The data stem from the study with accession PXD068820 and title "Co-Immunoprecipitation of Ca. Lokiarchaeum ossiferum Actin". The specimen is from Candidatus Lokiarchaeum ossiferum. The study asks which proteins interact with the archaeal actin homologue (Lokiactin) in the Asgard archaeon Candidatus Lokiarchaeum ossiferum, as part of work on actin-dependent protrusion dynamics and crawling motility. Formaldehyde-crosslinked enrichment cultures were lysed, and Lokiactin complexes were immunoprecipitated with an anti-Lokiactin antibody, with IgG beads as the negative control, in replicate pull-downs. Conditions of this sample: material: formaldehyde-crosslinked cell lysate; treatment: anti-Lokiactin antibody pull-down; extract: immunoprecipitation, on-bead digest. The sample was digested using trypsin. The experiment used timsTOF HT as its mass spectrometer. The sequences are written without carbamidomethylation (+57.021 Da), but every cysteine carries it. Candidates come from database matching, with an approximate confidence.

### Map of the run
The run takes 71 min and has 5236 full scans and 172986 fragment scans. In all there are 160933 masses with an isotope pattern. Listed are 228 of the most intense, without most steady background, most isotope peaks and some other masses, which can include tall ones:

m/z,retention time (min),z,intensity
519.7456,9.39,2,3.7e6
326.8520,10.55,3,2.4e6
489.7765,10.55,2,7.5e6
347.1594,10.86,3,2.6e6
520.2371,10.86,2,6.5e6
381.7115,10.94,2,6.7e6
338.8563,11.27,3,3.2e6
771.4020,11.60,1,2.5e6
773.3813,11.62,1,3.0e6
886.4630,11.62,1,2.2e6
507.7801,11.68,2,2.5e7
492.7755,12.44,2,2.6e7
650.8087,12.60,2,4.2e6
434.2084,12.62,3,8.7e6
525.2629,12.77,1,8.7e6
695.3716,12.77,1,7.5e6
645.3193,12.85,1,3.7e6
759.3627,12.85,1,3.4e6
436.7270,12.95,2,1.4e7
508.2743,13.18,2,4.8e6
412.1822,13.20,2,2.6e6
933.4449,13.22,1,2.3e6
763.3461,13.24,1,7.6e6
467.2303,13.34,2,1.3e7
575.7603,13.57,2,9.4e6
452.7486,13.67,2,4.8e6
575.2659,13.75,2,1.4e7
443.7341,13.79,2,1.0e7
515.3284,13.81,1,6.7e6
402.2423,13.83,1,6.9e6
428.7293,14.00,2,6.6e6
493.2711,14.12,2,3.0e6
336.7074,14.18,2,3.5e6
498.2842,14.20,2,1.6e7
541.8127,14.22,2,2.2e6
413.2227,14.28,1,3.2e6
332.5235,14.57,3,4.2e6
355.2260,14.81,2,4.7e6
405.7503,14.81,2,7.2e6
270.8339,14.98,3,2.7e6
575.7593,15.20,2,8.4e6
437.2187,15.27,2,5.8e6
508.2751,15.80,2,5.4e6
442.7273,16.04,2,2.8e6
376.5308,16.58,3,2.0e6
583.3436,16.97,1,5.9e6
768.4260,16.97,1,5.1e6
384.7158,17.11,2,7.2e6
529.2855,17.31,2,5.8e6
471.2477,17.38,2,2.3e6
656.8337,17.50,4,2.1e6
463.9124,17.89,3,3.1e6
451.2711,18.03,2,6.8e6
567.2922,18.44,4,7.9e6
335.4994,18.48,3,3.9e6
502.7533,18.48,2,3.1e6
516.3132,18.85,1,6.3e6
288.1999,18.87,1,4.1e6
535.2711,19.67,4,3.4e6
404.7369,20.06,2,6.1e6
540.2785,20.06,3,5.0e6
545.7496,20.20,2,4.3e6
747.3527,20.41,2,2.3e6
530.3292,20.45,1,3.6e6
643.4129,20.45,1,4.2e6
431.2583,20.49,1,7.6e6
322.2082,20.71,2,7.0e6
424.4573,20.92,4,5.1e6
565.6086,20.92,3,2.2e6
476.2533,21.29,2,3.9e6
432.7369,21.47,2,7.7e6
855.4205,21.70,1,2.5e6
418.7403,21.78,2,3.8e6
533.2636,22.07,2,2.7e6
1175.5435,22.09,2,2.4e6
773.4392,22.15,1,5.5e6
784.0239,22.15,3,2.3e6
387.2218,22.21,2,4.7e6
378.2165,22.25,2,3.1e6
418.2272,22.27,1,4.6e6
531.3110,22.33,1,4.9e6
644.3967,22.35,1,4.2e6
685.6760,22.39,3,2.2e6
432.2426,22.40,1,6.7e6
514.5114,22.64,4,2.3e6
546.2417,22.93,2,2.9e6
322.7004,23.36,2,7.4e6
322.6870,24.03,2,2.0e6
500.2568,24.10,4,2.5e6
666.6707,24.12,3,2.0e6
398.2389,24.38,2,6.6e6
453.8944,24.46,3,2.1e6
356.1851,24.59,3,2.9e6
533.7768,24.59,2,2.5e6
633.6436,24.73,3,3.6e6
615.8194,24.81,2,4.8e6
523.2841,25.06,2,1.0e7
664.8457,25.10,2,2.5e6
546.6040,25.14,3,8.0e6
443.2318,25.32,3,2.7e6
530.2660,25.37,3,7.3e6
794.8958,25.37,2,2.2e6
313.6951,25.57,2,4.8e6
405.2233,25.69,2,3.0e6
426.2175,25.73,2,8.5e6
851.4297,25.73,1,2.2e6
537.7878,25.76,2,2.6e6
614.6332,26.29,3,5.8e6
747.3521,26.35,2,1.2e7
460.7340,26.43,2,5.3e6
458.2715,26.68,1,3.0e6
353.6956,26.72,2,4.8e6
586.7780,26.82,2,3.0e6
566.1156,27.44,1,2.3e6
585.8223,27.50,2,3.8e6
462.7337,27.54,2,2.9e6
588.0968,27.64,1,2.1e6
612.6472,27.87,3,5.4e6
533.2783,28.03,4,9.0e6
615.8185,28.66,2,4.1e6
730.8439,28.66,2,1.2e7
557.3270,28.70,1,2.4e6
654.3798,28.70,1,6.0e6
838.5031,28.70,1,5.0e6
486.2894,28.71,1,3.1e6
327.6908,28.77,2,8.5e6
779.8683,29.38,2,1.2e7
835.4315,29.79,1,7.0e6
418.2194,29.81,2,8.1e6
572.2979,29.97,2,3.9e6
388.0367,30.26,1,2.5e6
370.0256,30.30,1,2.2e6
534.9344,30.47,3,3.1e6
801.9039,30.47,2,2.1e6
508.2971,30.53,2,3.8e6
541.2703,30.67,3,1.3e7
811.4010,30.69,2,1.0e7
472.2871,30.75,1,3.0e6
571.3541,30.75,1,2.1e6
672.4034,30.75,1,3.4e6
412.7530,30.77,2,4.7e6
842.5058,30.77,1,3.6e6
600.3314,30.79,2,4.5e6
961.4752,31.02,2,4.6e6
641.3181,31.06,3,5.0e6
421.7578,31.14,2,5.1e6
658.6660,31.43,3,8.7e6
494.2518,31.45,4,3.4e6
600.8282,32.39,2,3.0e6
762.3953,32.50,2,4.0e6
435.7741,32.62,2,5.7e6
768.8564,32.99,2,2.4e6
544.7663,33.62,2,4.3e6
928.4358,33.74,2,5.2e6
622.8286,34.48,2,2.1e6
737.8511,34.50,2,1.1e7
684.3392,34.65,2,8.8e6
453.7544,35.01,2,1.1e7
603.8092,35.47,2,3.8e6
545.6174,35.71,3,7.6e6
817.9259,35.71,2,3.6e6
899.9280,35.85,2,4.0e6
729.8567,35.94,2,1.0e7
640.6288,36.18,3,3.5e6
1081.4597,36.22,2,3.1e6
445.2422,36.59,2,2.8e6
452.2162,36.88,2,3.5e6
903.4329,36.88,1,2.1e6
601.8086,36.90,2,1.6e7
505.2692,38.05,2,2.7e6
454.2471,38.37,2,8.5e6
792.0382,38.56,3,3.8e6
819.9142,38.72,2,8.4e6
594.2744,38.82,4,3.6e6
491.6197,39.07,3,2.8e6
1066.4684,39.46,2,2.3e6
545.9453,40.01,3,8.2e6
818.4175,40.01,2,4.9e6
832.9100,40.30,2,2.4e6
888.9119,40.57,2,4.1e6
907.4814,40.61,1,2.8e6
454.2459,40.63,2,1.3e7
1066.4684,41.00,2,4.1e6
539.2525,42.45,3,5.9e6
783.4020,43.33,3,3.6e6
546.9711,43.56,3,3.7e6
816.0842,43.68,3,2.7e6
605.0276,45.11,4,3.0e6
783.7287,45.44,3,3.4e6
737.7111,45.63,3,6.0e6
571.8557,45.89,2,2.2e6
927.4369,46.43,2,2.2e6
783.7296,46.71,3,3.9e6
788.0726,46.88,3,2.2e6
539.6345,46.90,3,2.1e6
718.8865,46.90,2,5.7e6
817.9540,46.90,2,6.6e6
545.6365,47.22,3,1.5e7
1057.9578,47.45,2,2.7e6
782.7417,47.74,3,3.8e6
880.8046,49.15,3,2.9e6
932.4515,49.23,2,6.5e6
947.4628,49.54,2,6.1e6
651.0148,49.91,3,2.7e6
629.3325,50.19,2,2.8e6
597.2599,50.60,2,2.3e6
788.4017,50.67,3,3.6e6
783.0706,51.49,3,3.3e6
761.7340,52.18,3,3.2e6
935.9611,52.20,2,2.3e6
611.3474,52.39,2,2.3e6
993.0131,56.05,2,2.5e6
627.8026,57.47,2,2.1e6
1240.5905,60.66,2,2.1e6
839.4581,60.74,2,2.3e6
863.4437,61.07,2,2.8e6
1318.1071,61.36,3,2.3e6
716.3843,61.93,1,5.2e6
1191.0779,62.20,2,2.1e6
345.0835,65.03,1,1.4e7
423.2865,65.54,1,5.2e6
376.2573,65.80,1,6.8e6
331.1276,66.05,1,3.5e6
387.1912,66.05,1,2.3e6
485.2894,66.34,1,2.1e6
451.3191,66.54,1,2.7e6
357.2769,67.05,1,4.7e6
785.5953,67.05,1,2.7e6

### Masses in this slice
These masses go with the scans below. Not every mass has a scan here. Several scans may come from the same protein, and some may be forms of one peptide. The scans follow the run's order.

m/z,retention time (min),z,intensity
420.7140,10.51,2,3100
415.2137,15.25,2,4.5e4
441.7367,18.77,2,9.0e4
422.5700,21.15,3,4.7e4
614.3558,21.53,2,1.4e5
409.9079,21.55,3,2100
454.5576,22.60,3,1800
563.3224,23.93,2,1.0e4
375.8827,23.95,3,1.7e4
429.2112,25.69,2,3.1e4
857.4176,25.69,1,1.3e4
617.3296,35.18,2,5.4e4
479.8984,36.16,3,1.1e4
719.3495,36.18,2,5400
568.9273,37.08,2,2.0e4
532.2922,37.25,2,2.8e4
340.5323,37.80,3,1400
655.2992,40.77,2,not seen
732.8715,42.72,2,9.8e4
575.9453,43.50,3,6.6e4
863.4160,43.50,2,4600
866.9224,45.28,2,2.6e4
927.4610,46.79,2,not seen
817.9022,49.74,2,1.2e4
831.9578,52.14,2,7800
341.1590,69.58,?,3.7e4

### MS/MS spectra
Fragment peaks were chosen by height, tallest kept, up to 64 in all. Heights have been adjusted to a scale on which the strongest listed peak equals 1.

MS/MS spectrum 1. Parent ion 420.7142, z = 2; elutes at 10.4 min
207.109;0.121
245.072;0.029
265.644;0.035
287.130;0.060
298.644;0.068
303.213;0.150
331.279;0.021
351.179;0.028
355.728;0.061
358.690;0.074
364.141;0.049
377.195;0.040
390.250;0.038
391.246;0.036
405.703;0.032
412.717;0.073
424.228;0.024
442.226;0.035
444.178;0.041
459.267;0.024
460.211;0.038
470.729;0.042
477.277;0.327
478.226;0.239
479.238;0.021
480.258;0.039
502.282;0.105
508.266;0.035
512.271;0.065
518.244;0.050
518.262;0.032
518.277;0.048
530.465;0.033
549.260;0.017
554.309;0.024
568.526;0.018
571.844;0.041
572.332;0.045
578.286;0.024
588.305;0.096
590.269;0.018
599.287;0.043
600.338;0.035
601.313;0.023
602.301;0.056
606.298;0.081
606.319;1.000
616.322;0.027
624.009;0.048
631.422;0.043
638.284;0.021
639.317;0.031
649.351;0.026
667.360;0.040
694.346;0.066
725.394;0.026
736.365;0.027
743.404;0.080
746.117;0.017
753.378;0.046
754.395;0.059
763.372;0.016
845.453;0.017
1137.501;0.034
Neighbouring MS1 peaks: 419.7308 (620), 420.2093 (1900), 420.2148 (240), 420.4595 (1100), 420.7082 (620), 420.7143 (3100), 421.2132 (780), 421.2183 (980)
Possible identities:
- SFESSRK | 99%
Source protein: Gfo/Idh/MocA family oxidoreductase (NEF87_003807, A0ABY6HVH4)
Peak assignments: a2 at 207.11, y2 at 303.21, y6(2+) at 377.20, y3 at 390.25, y4-H2O at 459.27, ESSR internal at 460.21, y4 at 477.28, y5-H2O at 588.31, y5 at 606.32, y6-NH3 at 736.37, y6 at 753.38

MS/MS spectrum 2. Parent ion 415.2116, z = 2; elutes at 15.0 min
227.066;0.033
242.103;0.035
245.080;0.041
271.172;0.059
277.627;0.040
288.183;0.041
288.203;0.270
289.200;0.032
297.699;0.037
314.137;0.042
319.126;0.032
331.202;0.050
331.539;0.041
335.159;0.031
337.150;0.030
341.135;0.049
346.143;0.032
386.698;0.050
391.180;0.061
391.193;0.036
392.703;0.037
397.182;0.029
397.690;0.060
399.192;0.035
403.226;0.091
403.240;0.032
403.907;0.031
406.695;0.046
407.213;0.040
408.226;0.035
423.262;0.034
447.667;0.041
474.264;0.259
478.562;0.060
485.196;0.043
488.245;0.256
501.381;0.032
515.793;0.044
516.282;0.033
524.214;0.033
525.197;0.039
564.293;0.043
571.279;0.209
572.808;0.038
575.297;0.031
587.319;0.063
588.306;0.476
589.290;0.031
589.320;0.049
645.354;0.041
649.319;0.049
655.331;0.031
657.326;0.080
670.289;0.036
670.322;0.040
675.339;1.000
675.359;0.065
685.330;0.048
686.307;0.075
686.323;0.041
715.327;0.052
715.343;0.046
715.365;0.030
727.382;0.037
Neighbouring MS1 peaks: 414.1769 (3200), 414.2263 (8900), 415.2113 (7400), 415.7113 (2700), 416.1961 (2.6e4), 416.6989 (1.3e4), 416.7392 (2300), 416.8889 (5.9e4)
Possible identities:
- GPSNADLR | 99%
Source protein: Acetate--CoA ligase [ADP-forming] I (NEF87_001703, A0ABY6HPG9)
Peak assignments: y2-NH3 at 271.17, y2 at 288.20, y7(2+) at 386.70, y3 at 403.23, precursor-NH3(2+) at 406.70, y4 at 474.26, PSNAD internal at 485.20, b6-H2O at 524.21, b6-NH3 at 525.20, y5-NH3 at 571.28, y5 at 588.31, y6-H2O at 657.33, y6 at 675.34

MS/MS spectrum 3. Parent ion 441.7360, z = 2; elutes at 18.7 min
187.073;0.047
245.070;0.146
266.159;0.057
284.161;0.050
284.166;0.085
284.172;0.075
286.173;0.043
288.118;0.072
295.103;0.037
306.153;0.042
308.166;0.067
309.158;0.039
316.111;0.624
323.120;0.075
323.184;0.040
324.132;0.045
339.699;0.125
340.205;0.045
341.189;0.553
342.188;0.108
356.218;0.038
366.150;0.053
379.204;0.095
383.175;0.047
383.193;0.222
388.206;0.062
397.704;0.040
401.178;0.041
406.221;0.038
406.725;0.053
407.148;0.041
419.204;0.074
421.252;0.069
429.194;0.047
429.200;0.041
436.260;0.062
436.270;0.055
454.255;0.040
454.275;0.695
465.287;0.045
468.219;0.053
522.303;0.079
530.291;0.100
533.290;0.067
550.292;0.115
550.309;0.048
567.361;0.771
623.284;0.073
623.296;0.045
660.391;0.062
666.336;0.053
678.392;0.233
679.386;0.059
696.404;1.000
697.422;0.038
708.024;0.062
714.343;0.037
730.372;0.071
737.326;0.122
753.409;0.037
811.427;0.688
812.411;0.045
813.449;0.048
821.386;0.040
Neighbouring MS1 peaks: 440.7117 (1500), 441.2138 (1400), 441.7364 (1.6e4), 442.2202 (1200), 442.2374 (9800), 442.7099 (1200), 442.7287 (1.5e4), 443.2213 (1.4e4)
Possible identities:
- ADEILGHK | 99%
Source protein: Acetate--CoA ligase [ADP-forming] I (NEF87_001703, A0ABY6HPG9)
Peak assignments: b2 at 187.07, y2-H2O at 266.16, y2 at 284.17, a3 at 288.12, b3 at 316.11, y3-H2O at 323.18, y6-H2O(2+) at 339.70, y3 at 341.19, EIL internal at 356.22, y7-NH3(2+) at 397.70, y7(2+) at 406.22, ILGH internal at 421.25, b4 at 429.20, y4-H2O at 436.27, y4 at 454.28, y5 at 567.36, y6-H2O at 678.39, y6-NH3 at 679.39, y6 at 696.40, y7 at 811.43

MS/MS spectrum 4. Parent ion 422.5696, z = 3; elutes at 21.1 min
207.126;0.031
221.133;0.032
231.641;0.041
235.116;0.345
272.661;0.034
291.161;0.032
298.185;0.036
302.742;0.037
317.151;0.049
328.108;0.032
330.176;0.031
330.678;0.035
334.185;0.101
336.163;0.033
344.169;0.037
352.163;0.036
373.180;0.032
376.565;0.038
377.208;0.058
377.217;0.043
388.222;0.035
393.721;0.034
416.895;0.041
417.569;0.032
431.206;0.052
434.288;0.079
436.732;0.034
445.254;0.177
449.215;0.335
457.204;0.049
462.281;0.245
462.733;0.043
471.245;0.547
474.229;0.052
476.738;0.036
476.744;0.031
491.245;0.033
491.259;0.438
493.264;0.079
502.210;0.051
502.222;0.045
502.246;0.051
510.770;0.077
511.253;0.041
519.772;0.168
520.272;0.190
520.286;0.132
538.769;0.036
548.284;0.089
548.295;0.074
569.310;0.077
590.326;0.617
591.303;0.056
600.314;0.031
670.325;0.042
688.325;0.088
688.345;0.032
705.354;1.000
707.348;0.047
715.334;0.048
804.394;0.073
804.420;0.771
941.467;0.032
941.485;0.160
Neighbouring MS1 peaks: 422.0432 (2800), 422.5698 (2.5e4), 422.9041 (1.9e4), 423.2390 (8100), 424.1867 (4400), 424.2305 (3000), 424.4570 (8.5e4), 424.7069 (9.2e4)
Possible identities:
- KVPHVDVNTTR | 99%
Source protein: Acetate--CoA ligase [ADP-forming] I (NEF87_001703, A0ABY6HPG9)
Peak assignments: b4(2+) at 231.64, b5-NH3(2+) at 272.66, b6-NH3(2+) at 330.18, y6-H2O(2+) at 344.17, HVD internal at 352.16, y3 at 377.22, b7(2+) at 388.22, precursor-NH3(3+) at 416.90, a4 at 434.29, b8-NH3(2+) at 436.73, b8(2+) at 445.25, PHVD internal at 449.22, b4 at 462.28, y8-NH3(2+) at 462.73, y8(2+) at 471.25, y4-NH3 at 474.23, y4 at 491.26, y9-H2O(2+) at 510.77, y9-NH3(2+) at 511.25, y9(2+) at 519.77, y9(2+) 13C at 520.27, PHVDV internal at 548.28, y10(2+) at 569.31, y5 at 590.33, y6-NH3 at 688.33, y6 at 705.35, y7 at 804.42, y8 at 941.49

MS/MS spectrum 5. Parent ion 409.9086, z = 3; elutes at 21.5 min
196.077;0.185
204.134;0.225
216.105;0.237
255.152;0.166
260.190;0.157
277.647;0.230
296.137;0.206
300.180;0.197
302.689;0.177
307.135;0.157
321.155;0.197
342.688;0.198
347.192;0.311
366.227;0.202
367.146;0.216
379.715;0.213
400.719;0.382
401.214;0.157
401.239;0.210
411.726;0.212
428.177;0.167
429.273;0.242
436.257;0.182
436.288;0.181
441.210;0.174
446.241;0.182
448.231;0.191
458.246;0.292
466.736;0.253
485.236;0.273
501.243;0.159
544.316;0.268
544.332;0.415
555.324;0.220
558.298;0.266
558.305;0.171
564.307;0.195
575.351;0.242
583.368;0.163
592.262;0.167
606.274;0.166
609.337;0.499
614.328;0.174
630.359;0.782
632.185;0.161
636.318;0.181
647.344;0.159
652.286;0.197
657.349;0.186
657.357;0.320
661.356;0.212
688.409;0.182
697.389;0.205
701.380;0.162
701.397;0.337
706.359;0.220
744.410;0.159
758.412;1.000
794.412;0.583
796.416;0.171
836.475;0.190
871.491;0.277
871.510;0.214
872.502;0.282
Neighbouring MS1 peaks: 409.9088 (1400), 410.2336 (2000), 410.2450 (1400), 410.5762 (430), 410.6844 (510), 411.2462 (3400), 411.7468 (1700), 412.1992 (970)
Possible identities:
- SVAVIGASNKPGK | 90%
Source protein: Acetate--CoA ligase [ADP-forming] I (NEF87_001703, A0ABY6HPG9)
Peak assignments: y2 at 204.13, y7-NH3(2+) at 342.69, y8(2+) at 379.72, ASNK internal at 401.21, y9(2+) at 436.26, y6 at 630.36, y7 at 701.40, y8 at 758.41, y9 at 871.49, y9 13C at 872.50

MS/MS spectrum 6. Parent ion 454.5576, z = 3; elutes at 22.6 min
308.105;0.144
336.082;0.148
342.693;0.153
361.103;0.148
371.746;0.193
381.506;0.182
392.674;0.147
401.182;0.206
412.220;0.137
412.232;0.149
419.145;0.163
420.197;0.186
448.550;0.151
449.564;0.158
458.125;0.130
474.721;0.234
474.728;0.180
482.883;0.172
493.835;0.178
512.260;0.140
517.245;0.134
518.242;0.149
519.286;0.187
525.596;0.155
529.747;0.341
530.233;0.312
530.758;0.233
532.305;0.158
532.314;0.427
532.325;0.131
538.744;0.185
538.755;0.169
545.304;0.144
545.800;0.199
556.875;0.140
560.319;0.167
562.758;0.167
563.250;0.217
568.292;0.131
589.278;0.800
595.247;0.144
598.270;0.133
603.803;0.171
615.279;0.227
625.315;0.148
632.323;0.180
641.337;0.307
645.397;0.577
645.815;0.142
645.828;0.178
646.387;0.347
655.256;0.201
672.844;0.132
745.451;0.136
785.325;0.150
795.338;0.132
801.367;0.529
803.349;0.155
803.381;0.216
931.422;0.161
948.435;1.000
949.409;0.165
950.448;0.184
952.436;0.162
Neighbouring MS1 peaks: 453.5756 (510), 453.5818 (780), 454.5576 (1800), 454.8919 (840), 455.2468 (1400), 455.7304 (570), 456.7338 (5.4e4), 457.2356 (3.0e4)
Possible identities:
- ALTQFCQTHQK | 99%
Source protein: Histidinol-phosphate aminotransferase (NEF87_004361, A0ABY6HZS0)
Peak assignments: y6-NH3(2+) at 392.67, y6(2+) at 401.18, y3 at 412.23, precursor-H2O(3+) at 448.55, y7(2+) at 474.72, y8-H2O(2+) at 529.75, y8-NH3(2+) at 530.23, y8(2+) at 538.76, y9(2+) at 589.28, y5 at 641.34, y10(2+) at 645.82, y6 at 801.37, y7-NH3 at 931.42, y7 at 948.44, b8 at 950.45

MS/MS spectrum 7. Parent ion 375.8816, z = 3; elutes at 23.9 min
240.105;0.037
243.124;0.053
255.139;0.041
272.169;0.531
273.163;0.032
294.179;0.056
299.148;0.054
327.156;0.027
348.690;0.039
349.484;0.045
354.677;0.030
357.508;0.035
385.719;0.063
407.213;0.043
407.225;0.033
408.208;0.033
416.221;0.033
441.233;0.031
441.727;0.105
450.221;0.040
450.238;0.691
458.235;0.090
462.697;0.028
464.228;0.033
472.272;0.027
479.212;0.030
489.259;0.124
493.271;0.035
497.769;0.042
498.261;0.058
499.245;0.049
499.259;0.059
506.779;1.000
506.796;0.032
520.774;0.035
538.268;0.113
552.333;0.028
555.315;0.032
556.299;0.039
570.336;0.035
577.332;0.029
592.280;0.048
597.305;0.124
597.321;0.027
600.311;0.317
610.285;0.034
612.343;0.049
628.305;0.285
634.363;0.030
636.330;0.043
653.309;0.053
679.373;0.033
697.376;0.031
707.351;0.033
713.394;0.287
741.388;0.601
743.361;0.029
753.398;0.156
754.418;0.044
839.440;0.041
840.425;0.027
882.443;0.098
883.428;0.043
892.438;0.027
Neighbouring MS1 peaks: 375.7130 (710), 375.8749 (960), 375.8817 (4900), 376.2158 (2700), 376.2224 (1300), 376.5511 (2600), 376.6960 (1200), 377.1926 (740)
Possible identities:
- ILEGVRGEPR | 99%
Source protein: Acetate--CoA ligase [ADP-forming] I (NEF87_001703, A0ABY6HPG9)
Peak assignments: y2 at 272.17, y6-NH3(2+) at 348.69, y7(2+) at 385.72, y8-H2O(2+) at 441.23, y8-NH3(2+) at 441.73, y8(2+) at 450.24, y4 at 458.24, y9-H2O(2+) at 497.77, y9-NH3(2+) at 498.26, y9(2+) at 506.78, y5-NH3 at 597.31, y6 at 713.39, y7-NH3 at 753.40, y8-NH3 at 882.44

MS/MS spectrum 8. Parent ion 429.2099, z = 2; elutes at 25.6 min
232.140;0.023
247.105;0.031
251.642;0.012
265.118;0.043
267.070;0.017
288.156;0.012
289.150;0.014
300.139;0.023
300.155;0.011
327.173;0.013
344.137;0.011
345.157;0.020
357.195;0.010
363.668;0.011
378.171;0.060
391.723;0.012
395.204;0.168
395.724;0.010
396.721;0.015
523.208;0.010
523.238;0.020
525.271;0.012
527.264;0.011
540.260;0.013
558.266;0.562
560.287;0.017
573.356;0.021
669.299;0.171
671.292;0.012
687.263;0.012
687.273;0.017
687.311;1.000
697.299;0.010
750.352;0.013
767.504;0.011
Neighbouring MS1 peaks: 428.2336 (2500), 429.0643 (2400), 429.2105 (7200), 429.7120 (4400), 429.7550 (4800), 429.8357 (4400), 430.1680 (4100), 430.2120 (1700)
Possible identities:
- GLEYYGR | 99%
Source protein: Acetate--CoA ligase [ADP-forming] I (NEF87_001703, A0ABY6HPG9)
Peak assignments: y2 at 232.14, b3 at 300.16, y3 at 395.20, y4-H2O at 540.26, y4 at 558.27, y5-H2O at 669.30, y5 at 687.31

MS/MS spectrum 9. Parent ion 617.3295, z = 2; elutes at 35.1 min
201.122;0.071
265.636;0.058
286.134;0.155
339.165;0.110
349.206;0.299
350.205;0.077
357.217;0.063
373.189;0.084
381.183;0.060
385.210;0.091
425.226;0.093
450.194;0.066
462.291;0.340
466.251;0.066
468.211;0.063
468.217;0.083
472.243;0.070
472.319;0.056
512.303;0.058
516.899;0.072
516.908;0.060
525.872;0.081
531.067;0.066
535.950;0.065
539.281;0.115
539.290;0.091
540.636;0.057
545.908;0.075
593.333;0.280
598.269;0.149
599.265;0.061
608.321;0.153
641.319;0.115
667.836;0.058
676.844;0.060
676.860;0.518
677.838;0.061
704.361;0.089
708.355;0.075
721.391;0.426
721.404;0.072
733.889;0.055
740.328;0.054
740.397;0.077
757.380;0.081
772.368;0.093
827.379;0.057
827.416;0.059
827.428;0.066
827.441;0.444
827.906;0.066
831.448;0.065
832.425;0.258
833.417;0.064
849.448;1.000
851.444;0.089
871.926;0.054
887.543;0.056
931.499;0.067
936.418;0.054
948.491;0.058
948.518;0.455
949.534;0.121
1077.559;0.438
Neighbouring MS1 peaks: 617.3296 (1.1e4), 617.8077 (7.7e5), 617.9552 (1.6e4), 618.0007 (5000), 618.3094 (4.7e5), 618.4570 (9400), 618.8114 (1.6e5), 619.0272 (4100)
Possible identities:
- GVEVQQMITTK | 99%
Source protein: Acetate--CoA ligase [ADP-forming] I (NEF87_001703, A0ABY6HPG9)
Peak assignments: b3 at 286.13, y3 at 349.21, QMI internal at 373.19, b4 at 385.21, y7(2+) at 425.23, y4 at 462.29, y8-NH3(2+) at 466.25, y9(2+) at 539.28, y5 at 593.33, precursor-H2O(2+) at 608.32, b6 at 641.32, y6-NH3 at 704.36, y6 at 721.39, b7 at 772.37, y7-H2O at 831.45, y7-NH3 at 832.43, y7 at 849.45, y8-NH3 at 931.50, y8 at 948.52, y9 at 1077.56

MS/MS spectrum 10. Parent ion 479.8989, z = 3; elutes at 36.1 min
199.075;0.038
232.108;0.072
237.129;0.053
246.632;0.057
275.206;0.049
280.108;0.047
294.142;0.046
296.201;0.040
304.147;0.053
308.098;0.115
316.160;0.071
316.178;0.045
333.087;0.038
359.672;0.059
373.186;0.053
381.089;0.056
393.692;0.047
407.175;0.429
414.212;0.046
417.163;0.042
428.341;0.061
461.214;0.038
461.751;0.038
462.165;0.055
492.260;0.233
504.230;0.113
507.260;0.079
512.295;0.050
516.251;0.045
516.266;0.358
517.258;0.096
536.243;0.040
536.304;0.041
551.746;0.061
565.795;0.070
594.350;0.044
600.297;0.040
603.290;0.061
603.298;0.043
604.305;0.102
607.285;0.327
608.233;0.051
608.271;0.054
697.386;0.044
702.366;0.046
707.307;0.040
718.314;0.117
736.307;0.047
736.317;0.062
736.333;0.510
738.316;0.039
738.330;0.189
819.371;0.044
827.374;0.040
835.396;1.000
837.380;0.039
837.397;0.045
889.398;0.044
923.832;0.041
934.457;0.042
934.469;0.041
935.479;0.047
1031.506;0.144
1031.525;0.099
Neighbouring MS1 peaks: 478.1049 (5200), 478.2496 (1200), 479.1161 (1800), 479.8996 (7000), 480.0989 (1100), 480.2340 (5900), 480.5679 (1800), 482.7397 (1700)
Possible identities:
- FCVPVVEDCGKK | 99%
Source protein: Acetate--CoA ligase [ADP-forming] I (NEF87_001703, A0ABY6HPG9)
Peak assignments: y4(2+) at 246.63, y2 at 275.21, a2 at 280.11, y5(2+) at 304.15, DCG internal at 333.09, b3 at 407.18, y4 at 492.26, b4 at 504.23, y9-H2O(2+) at 507.26, y9(2+) at 516.27, y10(2+) at 565.80, b5 at 603.30, y5 at 607.29, b6 at 702.37, y6-H2O at 718.31, y6 at 736.33, y7 at 835.40, y8 at 934.47, y8 13C at 935.48, y9 at 1031.53

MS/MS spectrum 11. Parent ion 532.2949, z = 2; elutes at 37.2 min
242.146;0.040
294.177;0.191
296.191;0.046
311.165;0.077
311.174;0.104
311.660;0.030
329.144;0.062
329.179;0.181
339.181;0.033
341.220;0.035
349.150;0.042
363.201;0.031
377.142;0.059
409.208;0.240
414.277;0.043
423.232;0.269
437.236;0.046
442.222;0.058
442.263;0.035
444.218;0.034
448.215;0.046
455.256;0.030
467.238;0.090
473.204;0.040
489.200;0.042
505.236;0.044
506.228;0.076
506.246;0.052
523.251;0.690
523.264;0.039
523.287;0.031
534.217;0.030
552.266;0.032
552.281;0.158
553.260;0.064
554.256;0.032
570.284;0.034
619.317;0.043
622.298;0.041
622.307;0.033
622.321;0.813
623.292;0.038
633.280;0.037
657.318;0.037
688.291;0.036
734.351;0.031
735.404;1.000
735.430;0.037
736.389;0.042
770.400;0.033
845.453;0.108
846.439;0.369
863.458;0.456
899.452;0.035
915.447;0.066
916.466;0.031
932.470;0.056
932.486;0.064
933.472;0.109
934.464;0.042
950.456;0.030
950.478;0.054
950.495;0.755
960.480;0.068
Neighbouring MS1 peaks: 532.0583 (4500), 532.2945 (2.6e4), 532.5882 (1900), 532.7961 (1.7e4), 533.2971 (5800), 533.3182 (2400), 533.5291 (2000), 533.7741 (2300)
Possible identities:
- LSQLVNDFK | 99%
Source protein: Acetate--CoA ligase [ADP-forming] I (NEF87_001703, A0ABY6HPG9)
Peak assignments: y2 at 294.18, b3-H2O at 311.17, y5(2+) at 311.66, VND internal at 329.14, b3 at 329.18, NDF internal at 377.14, y3 at 409.21, y7-H2O(2+) at 423.23, b4 at 442.26, QLVN internal at 455.26, y8-NH3(2+) at 467.24, y4-H2O at 505.24, y4-NH3 at 506.23, y4 at 523.25, precursor-H2O(2+) at 523.29, y5 at 622.32, y6 at 735.40, b7 at 770.40, y7-H2O at 845.45, y7-NH3 at 846.44, y7 at 863.46, b8-H2O at 899.45, y8-H2O at 932.49, y8-NH3 at 933.47, y8 at 950.50

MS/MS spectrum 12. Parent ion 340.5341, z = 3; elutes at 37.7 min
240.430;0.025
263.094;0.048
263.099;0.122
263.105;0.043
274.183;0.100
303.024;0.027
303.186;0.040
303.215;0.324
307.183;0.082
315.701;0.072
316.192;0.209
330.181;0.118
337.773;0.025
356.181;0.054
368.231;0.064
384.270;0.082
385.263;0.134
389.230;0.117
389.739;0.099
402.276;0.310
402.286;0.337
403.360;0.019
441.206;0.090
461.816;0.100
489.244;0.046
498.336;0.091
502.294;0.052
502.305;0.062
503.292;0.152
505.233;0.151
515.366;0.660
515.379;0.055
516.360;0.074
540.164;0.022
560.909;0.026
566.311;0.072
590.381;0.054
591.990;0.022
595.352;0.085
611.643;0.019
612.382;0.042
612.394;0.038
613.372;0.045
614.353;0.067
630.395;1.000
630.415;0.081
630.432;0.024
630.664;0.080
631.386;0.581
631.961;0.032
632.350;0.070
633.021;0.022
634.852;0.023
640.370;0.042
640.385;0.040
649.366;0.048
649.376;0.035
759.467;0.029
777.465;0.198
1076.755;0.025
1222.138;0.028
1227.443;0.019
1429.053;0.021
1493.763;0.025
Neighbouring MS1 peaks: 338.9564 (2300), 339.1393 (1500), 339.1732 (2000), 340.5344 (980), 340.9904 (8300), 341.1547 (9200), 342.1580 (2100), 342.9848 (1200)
Possible identities:
- EIFDIVRK | 99%
Source protein: Acetate--CoA ligase [ADP-forming] I (NEF87_001703, A0ABY6HPG9)
Peak assignments: FD internal at 263.11, y2 at 303.22, y5-NH3(2+) at 307.18, y5(2+) at 315.70, y3-H2O at 384.27, y3-NH3 at 385.26, y6(2+) at 389.23, y3 at 402.29, y4-NH3 at 498.34, b4 at 505.23, y4 at 515.37, y5-H2O at 612.38, y5-NH3 at 613.37, y5 at 630.40, y6 at 777.47

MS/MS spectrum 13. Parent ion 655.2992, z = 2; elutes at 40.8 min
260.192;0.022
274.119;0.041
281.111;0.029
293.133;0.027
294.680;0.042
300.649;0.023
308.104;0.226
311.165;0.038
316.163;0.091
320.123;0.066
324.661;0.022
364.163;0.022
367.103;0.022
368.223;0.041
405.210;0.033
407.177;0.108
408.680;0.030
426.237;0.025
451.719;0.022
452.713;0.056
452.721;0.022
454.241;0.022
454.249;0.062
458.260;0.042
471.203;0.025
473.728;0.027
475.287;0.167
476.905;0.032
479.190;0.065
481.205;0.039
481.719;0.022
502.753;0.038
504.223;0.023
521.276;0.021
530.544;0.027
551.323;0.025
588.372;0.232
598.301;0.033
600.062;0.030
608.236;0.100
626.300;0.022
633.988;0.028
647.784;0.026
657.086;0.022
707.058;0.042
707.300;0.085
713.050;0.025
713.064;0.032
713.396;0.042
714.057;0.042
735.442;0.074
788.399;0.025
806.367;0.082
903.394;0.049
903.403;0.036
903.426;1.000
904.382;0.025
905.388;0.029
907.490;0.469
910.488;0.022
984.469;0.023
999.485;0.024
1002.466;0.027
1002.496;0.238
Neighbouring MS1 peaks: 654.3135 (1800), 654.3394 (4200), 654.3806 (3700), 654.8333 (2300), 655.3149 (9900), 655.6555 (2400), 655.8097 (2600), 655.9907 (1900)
Compared with scan 10, this peptide measures about 128.09 Da lighter. The peaks in common include scan 10's b3 and b4. Moved by the same mass: scan 10's y4 to 364.16 (y3 here), y5 to 479.19 (y4 here), y6 to 608.24 (y5 here), y7 to 707.30 (y6 here), y8 to 806.37 (y7 here).
Possible identities:
- FCVPVVEDCGK | 99%
Source protein: Acetate--CoA ligase [ADP-forming] I (NEF87_001703, A0ABY6HPG9)
Peak assignments: b2 at 308.10, y3 at 364.16, b3 at 407.18, y4 at 479.19, b4 at 504.22, y5 at 608.24, y6 at 707.30, y7 at 806.37, y8 at 903.43, y9-H2O at 984.47, y9 at 1002.50

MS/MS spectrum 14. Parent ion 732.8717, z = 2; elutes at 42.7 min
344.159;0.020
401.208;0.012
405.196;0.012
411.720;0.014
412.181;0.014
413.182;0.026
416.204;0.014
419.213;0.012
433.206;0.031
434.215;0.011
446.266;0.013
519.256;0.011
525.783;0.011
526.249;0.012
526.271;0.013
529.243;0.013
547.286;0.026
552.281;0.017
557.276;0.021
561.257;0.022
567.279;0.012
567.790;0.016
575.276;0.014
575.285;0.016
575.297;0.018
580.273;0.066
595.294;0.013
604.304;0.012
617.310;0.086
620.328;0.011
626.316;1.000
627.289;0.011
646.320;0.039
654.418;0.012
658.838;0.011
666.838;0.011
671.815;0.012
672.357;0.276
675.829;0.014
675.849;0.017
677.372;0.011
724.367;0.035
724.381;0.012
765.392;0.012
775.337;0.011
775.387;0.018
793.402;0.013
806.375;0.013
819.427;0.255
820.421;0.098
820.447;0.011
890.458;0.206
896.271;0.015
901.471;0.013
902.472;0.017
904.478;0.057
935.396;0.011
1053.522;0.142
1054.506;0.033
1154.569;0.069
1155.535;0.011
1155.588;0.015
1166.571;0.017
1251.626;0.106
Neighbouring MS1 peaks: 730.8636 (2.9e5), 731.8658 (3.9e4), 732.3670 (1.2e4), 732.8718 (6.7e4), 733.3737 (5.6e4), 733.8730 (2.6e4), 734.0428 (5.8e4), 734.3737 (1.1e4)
Possible identities:
- GGVPTYAFPEEAVK | 99%
Source protein: Acetate--CoA ligase [ADP-forming] I (NEF87_001703, A0ABY6HPG9)
Peak assignments: y7-H2O(2+) at 401.21, PTYA internal at 433.21, y4 at 446.27, PEEAV internal at 526.25, a6 at 547.29, b6-H2O at 557.28, b6 at 575.29, y5 at 575.30, y11-H2O(2+) at 617.31, y11(2+) at 626.32, b7 at 646.32, y12-H2O(2+) at 666.84, y6 at 672.36, y12(2+) at 675.85, precursor-NH3(2+) at 724.37, a8 at 765.39, b8-H2O at 775.39, b8 at 793.40, y7 at 819.43, b9 at 890.46, y9 at 1053.52, y10 at 1154.57, y11 at 1251.63

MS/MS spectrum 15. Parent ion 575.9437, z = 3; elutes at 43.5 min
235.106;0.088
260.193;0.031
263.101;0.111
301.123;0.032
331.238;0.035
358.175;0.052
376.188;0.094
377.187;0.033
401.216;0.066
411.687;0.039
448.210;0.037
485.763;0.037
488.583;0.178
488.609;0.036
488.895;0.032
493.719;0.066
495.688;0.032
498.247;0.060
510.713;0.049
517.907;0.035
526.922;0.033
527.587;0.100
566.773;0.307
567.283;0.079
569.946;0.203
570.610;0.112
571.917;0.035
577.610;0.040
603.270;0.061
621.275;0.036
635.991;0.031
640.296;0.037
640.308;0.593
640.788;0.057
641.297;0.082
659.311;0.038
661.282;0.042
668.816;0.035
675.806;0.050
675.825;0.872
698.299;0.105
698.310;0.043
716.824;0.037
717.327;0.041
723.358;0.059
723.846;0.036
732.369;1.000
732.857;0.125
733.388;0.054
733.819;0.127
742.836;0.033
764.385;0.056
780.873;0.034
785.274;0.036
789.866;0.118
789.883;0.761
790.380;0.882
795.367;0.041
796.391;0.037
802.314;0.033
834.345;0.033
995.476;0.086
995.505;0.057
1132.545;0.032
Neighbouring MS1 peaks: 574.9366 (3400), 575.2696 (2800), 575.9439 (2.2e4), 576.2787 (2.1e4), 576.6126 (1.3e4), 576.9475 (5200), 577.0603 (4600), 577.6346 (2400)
Possible identities:
- FDLAFHYDRDDALK | 99%
Source protein: Acetate--CoA ligase [ADP-forming] I (NEF87_001703, A0ABY6HPG9)
Peak assignments: a2 at 235.11, y2 at 260.19, b2 at 263.10, y3 at 331.24, b3-H2O at 358.18, b3 at 376.19, y12(3+) at 488.58, y8(2+) at 498.25, y13(3+) at 526.92, y9(2+) at 566.77, precursor-H2O(3+) at 569.95, y10(2+) at 640.31, b10(2+) at 640.79, y11(2+) at 675.83, b11(2+) at 698.30, y12-H2O(2+) at 723.36, y12-NH3(2+) at 723.85, y12(2+) at 732.37, b12(2+) at 733.82, y13-H2O(2+) at 780.87, y13(2+) at 789.88, y13(2+) 13C at 790.38, y8 at 995.48, y9 at 1132.55

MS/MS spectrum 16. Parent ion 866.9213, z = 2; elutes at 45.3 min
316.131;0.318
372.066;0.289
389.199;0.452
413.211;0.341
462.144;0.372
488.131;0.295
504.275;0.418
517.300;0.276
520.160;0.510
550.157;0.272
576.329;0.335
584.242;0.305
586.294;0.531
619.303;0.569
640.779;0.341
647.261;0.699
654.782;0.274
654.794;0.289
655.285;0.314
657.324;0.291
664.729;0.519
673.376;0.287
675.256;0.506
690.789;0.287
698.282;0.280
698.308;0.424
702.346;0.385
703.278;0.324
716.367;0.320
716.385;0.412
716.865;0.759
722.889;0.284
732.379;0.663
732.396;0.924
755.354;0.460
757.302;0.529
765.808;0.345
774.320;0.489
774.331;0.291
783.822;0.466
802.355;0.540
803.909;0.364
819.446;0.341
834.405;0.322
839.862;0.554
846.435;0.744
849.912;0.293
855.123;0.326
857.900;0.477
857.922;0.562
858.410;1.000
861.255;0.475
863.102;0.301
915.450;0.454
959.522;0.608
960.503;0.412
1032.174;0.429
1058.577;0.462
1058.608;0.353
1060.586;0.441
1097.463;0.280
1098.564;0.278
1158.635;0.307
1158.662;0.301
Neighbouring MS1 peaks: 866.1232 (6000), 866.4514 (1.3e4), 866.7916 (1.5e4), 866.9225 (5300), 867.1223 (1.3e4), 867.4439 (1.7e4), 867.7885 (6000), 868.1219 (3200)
Possible identities:
- WDCGGVVLNIDTQQK | 99%
Source protein: Acetate--CoA ligase [ADP-forming] I (NEF87_001703, A0ABY6HPG9)
Peak assignments: b3 at 462.14, y4 at 504.28, y5 at 619.30, a6 at 647.26, b6 at 675.26, y13(2+) at 716.37, y6 at 732.40, b7 at 774.32, y7 at 846.44, precursor-H2O(2+) at 857.92, precursor-NH3(2+) at 858.41, y8 at 959.52, y9 at 1058.58

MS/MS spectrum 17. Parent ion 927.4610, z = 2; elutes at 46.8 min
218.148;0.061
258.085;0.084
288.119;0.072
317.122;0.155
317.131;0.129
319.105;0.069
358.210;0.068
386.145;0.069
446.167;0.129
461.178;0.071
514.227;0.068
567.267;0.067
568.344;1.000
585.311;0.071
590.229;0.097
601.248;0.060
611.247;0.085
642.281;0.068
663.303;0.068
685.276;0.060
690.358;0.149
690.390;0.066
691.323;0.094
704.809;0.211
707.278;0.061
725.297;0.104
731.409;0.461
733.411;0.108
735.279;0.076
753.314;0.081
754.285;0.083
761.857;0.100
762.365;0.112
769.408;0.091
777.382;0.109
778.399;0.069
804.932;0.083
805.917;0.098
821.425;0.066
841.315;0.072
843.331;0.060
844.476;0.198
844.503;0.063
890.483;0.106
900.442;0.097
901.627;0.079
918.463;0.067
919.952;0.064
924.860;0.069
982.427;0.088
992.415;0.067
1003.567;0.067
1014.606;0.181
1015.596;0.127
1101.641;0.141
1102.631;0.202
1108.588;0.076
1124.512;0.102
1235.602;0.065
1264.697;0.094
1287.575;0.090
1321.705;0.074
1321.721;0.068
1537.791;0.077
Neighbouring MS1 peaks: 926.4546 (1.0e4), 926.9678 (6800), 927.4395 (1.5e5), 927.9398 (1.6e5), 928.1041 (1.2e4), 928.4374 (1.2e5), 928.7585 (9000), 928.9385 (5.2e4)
Possible identities:
- NMAESGYSGIIYPINPK | 99%
Source protein: Acetate--CoA ligase [ADP-forming] I (NEF87_001703, A0ABY6HPG9)
Peak assignments: AES internal at 288.12, b3 at 317.13, y3 at 358.21, b4 at 446.17, y5 at 568.34, b6 at 590.23, y6 at 731.41, b7-H2O at 735.28, y14(2+) at 769.41, y15(2+) at 804.93, y7 at 844.50, precursor-H2O(2+) at 918.46, b10-H2O at 992.42, y9 at 1014.61, y10 at 1101.64, y11 at 1264.70, y12 at 1321.72, y14 at 1537.79

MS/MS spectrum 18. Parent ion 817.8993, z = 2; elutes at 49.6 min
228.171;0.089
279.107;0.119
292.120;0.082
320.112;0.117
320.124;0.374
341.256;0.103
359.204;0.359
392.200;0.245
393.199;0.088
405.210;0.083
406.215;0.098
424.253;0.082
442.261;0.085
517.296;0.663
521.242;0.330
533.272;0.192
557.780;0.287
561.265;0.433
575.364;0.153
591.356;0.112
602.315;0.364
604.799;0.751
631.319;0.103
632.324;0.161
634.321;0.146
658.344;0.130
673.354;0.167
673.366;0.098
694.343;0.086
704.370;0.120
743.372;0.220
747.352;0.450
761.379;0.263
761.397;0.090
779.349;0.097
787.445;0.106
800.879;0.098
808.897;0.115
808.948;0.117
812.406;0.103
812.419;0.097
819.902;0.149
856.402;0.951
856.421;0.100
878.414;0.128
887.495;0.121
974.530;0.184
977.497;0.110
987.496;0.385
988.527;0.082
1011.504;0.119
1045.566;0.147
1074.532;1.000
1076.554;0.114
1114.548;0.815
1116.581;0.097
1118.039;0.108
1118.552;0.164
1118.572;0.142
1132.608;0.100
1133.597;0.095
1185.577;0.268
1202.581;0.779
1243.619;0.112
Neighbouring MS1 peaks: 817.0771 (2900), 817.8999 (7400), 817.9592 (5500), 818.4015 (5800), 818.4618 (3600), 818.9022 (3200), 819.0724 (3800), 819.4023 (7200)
Possible identities:
- MFLEPGESIICPNK | 60%
Source protein: Histidinol-phosphate aminotransferase (NEF87_004361, A0ABY6HZS0), if the peptide is right
Peak assignments: b3 at 392.20, b4 at 521.24, y10(2+) at 557.78, y5 at 631.32, y13-H2O(2+) at 743.37, precursor-H2O(2+) at 808.90, y10 at 1114.55, y11 at 1243.62

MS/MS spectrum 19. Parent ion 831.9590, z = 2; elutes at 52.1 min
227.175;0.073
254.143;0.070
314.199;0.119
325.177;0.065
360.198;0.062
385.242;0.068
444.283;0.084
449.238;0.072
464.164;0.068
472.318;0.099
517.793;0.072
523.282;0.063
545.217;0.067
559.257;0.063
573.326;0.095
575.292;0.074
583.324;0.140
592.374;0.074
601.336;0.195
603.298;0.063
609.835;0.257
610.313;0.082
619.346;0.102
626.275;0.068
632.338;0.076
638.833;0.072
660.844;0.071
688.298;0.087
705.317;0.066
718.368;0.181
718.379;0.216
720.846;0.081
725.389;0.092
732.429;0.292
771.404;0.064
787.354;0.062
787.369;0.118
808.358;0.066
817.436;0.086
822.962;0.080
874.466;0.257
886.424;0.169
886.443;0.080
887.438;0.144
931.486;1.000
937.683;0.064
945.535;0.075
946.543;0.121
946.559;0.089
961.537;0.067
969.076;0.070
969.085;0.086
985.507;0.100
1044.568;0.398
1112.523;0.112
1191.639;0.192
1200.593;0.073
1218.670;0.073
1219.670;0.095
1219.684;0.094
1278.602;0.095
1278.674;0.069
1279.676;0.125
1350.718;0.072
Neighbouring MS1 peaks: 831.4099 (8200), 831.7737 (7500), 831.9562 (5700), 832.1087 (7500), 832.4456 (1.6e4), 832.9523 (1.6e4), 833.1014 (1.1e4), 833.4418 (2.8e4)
Possible identities:
- TLVASFIGGVSVNEAAK | 90%
Source protein: Acetate--CoA ligase [ADP-forming] I (NEF87_001703, A0ABY6HPG9)
Peak assignments: b4 at 385.24, b6-H2O at 601.34, b6 at 619.35, y7 at 718.37, b7 at 732.43, y8 at 817.44, precursor-H2O(2+) at 822.96, y9 at 874.47, y10 at 931.49, b10 at 945.54, y11 at 1044.57, y12 at 1191.64, y13 at 1278.67

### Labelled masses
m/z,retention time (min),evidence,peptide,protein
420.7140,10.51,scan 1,SFESSRK,Gfo/Idh/MocA family oxidoreductase (A0ABY6HVH4)
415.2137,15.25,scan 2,GPSNADLR,Acetate--CoA ligase [ADP-forming] I (A0ABY6HPG9)
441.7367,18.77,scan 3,ADEILGHK,Acetate--CoA ligase [ADP-forming] I (A0ABY6HPG9)
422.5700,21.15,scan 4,KVPHVDVNTTR,Acetate--CoA ligase [ADP-forming] I (A0ABY6HPG9)
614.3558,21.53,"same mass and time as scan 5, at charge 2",SVAVIGASNKPGK,Acetate--CoA ligase [ADP-forming] I (A0ABY6HPG9)
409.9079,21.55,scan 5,SVAVIGASNKPGK,Acetate--CoA ligase [ADP-forming] I (A0ABY6HPG9)
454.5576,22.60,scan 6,ALTQFCQTHQK,Histidinol-phosphate aminotransferase (A0ABY6HZS0)
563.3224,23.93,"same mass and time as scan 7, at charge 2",ILEGVRGEPR,Acetate--CoA ligase [ADP-forming] I (A0ABY6HPG9)
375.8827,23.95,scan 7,ILEGVRGEPR,Acetate--CoA ligase [ADP-forming] I (A0ABY6HPG9)
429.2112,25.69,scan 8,GLEYYGR,Acetate--CoA ligase [ADP-forming] I (A0ABY6HPG9)
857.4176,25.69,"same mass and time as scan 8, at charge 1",GLEYYGR,Acetate--CoA ligase [ADP-forming] I (A0ABY6HPG9)
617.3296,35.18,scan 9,GVEVQQMITTK,Acetate--CoA ligase [ADP-forming] I (A0ABY6HPG9)
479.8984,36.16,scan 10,FCVPVVEDCGKK,Acetate--CoA ligase [ADP-forming] I (A0ABY6HPG9)
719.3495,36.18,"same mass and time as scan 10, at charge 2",FCVPVVEDCGKK,Acetate--CoA ligase [ADP-forming] I (A0ABY6HPG9)
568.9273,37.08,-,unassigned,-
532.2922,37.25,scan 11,LSQLVNDFK,Acetate--CoA ligase [ADP-forming] I (A0ABY6HPG9)
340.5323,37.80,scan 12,EIFDIVRK,Acetate--CoA ligase [ADP-forming] I (A0ABY6HPG9)
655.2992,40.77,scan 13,FCVPVVEDCGK,Acetate--CoA ligase [ADP-forming] I (A0ABY6HPG9)
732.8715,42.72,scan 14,GGVPTYAFPEEAVK,Acetate--CoA ligase [ADP-forming] I (A0ABY6HPG9)
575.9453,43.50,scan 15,FDLAFHYDRDDALK,Acetate--CoA ligase [ADP-forming] I (A0ABY6HPG9)
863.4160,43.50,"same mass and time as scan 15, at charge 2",FDLAFHYDRDDALK,Acetate--CoA ligase [ADP-forming] I (A0ABY6HPG9)
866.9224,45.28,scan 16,WDCGGVVLNIDTQQK,Acetate--CoA ligase [ADP-forming] I (A0ABY6HPG9)
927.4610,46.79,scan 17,NMAESGYSGIIYPINPK,Acetate--CoA ligase [ADP-forming] I (A0ABY6HPG9)
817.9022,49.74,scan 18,MFLEPGESIICPNK (uncertain),"Histidinol-phosphate aminotransferase (A0ABY6HZS0), if the peptide is right"
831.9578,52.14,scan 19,TLVASFIGGVSVNEAAK,Acetate--CoA ligase [ADP-forming] I (A0ABY6HPG9)
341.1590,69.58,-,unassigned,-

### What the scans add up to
- Scans 2, 3, 4, 5, 7, 8, 9, 10, 11, 12, 13, 14, 15, 16, 17 and 19: 16 peptides of Acetate--CoA ligase [ADP-forming] I (NEF87_001703, A0ABY6HPG9). These scans cover residues 17-29, 37-61, 84-95, 411-427, 432-445, 449-455, 466-476, 479-486, 544-558, 574-592, 631-644, 654-663 and 676-684 of its 714 residues.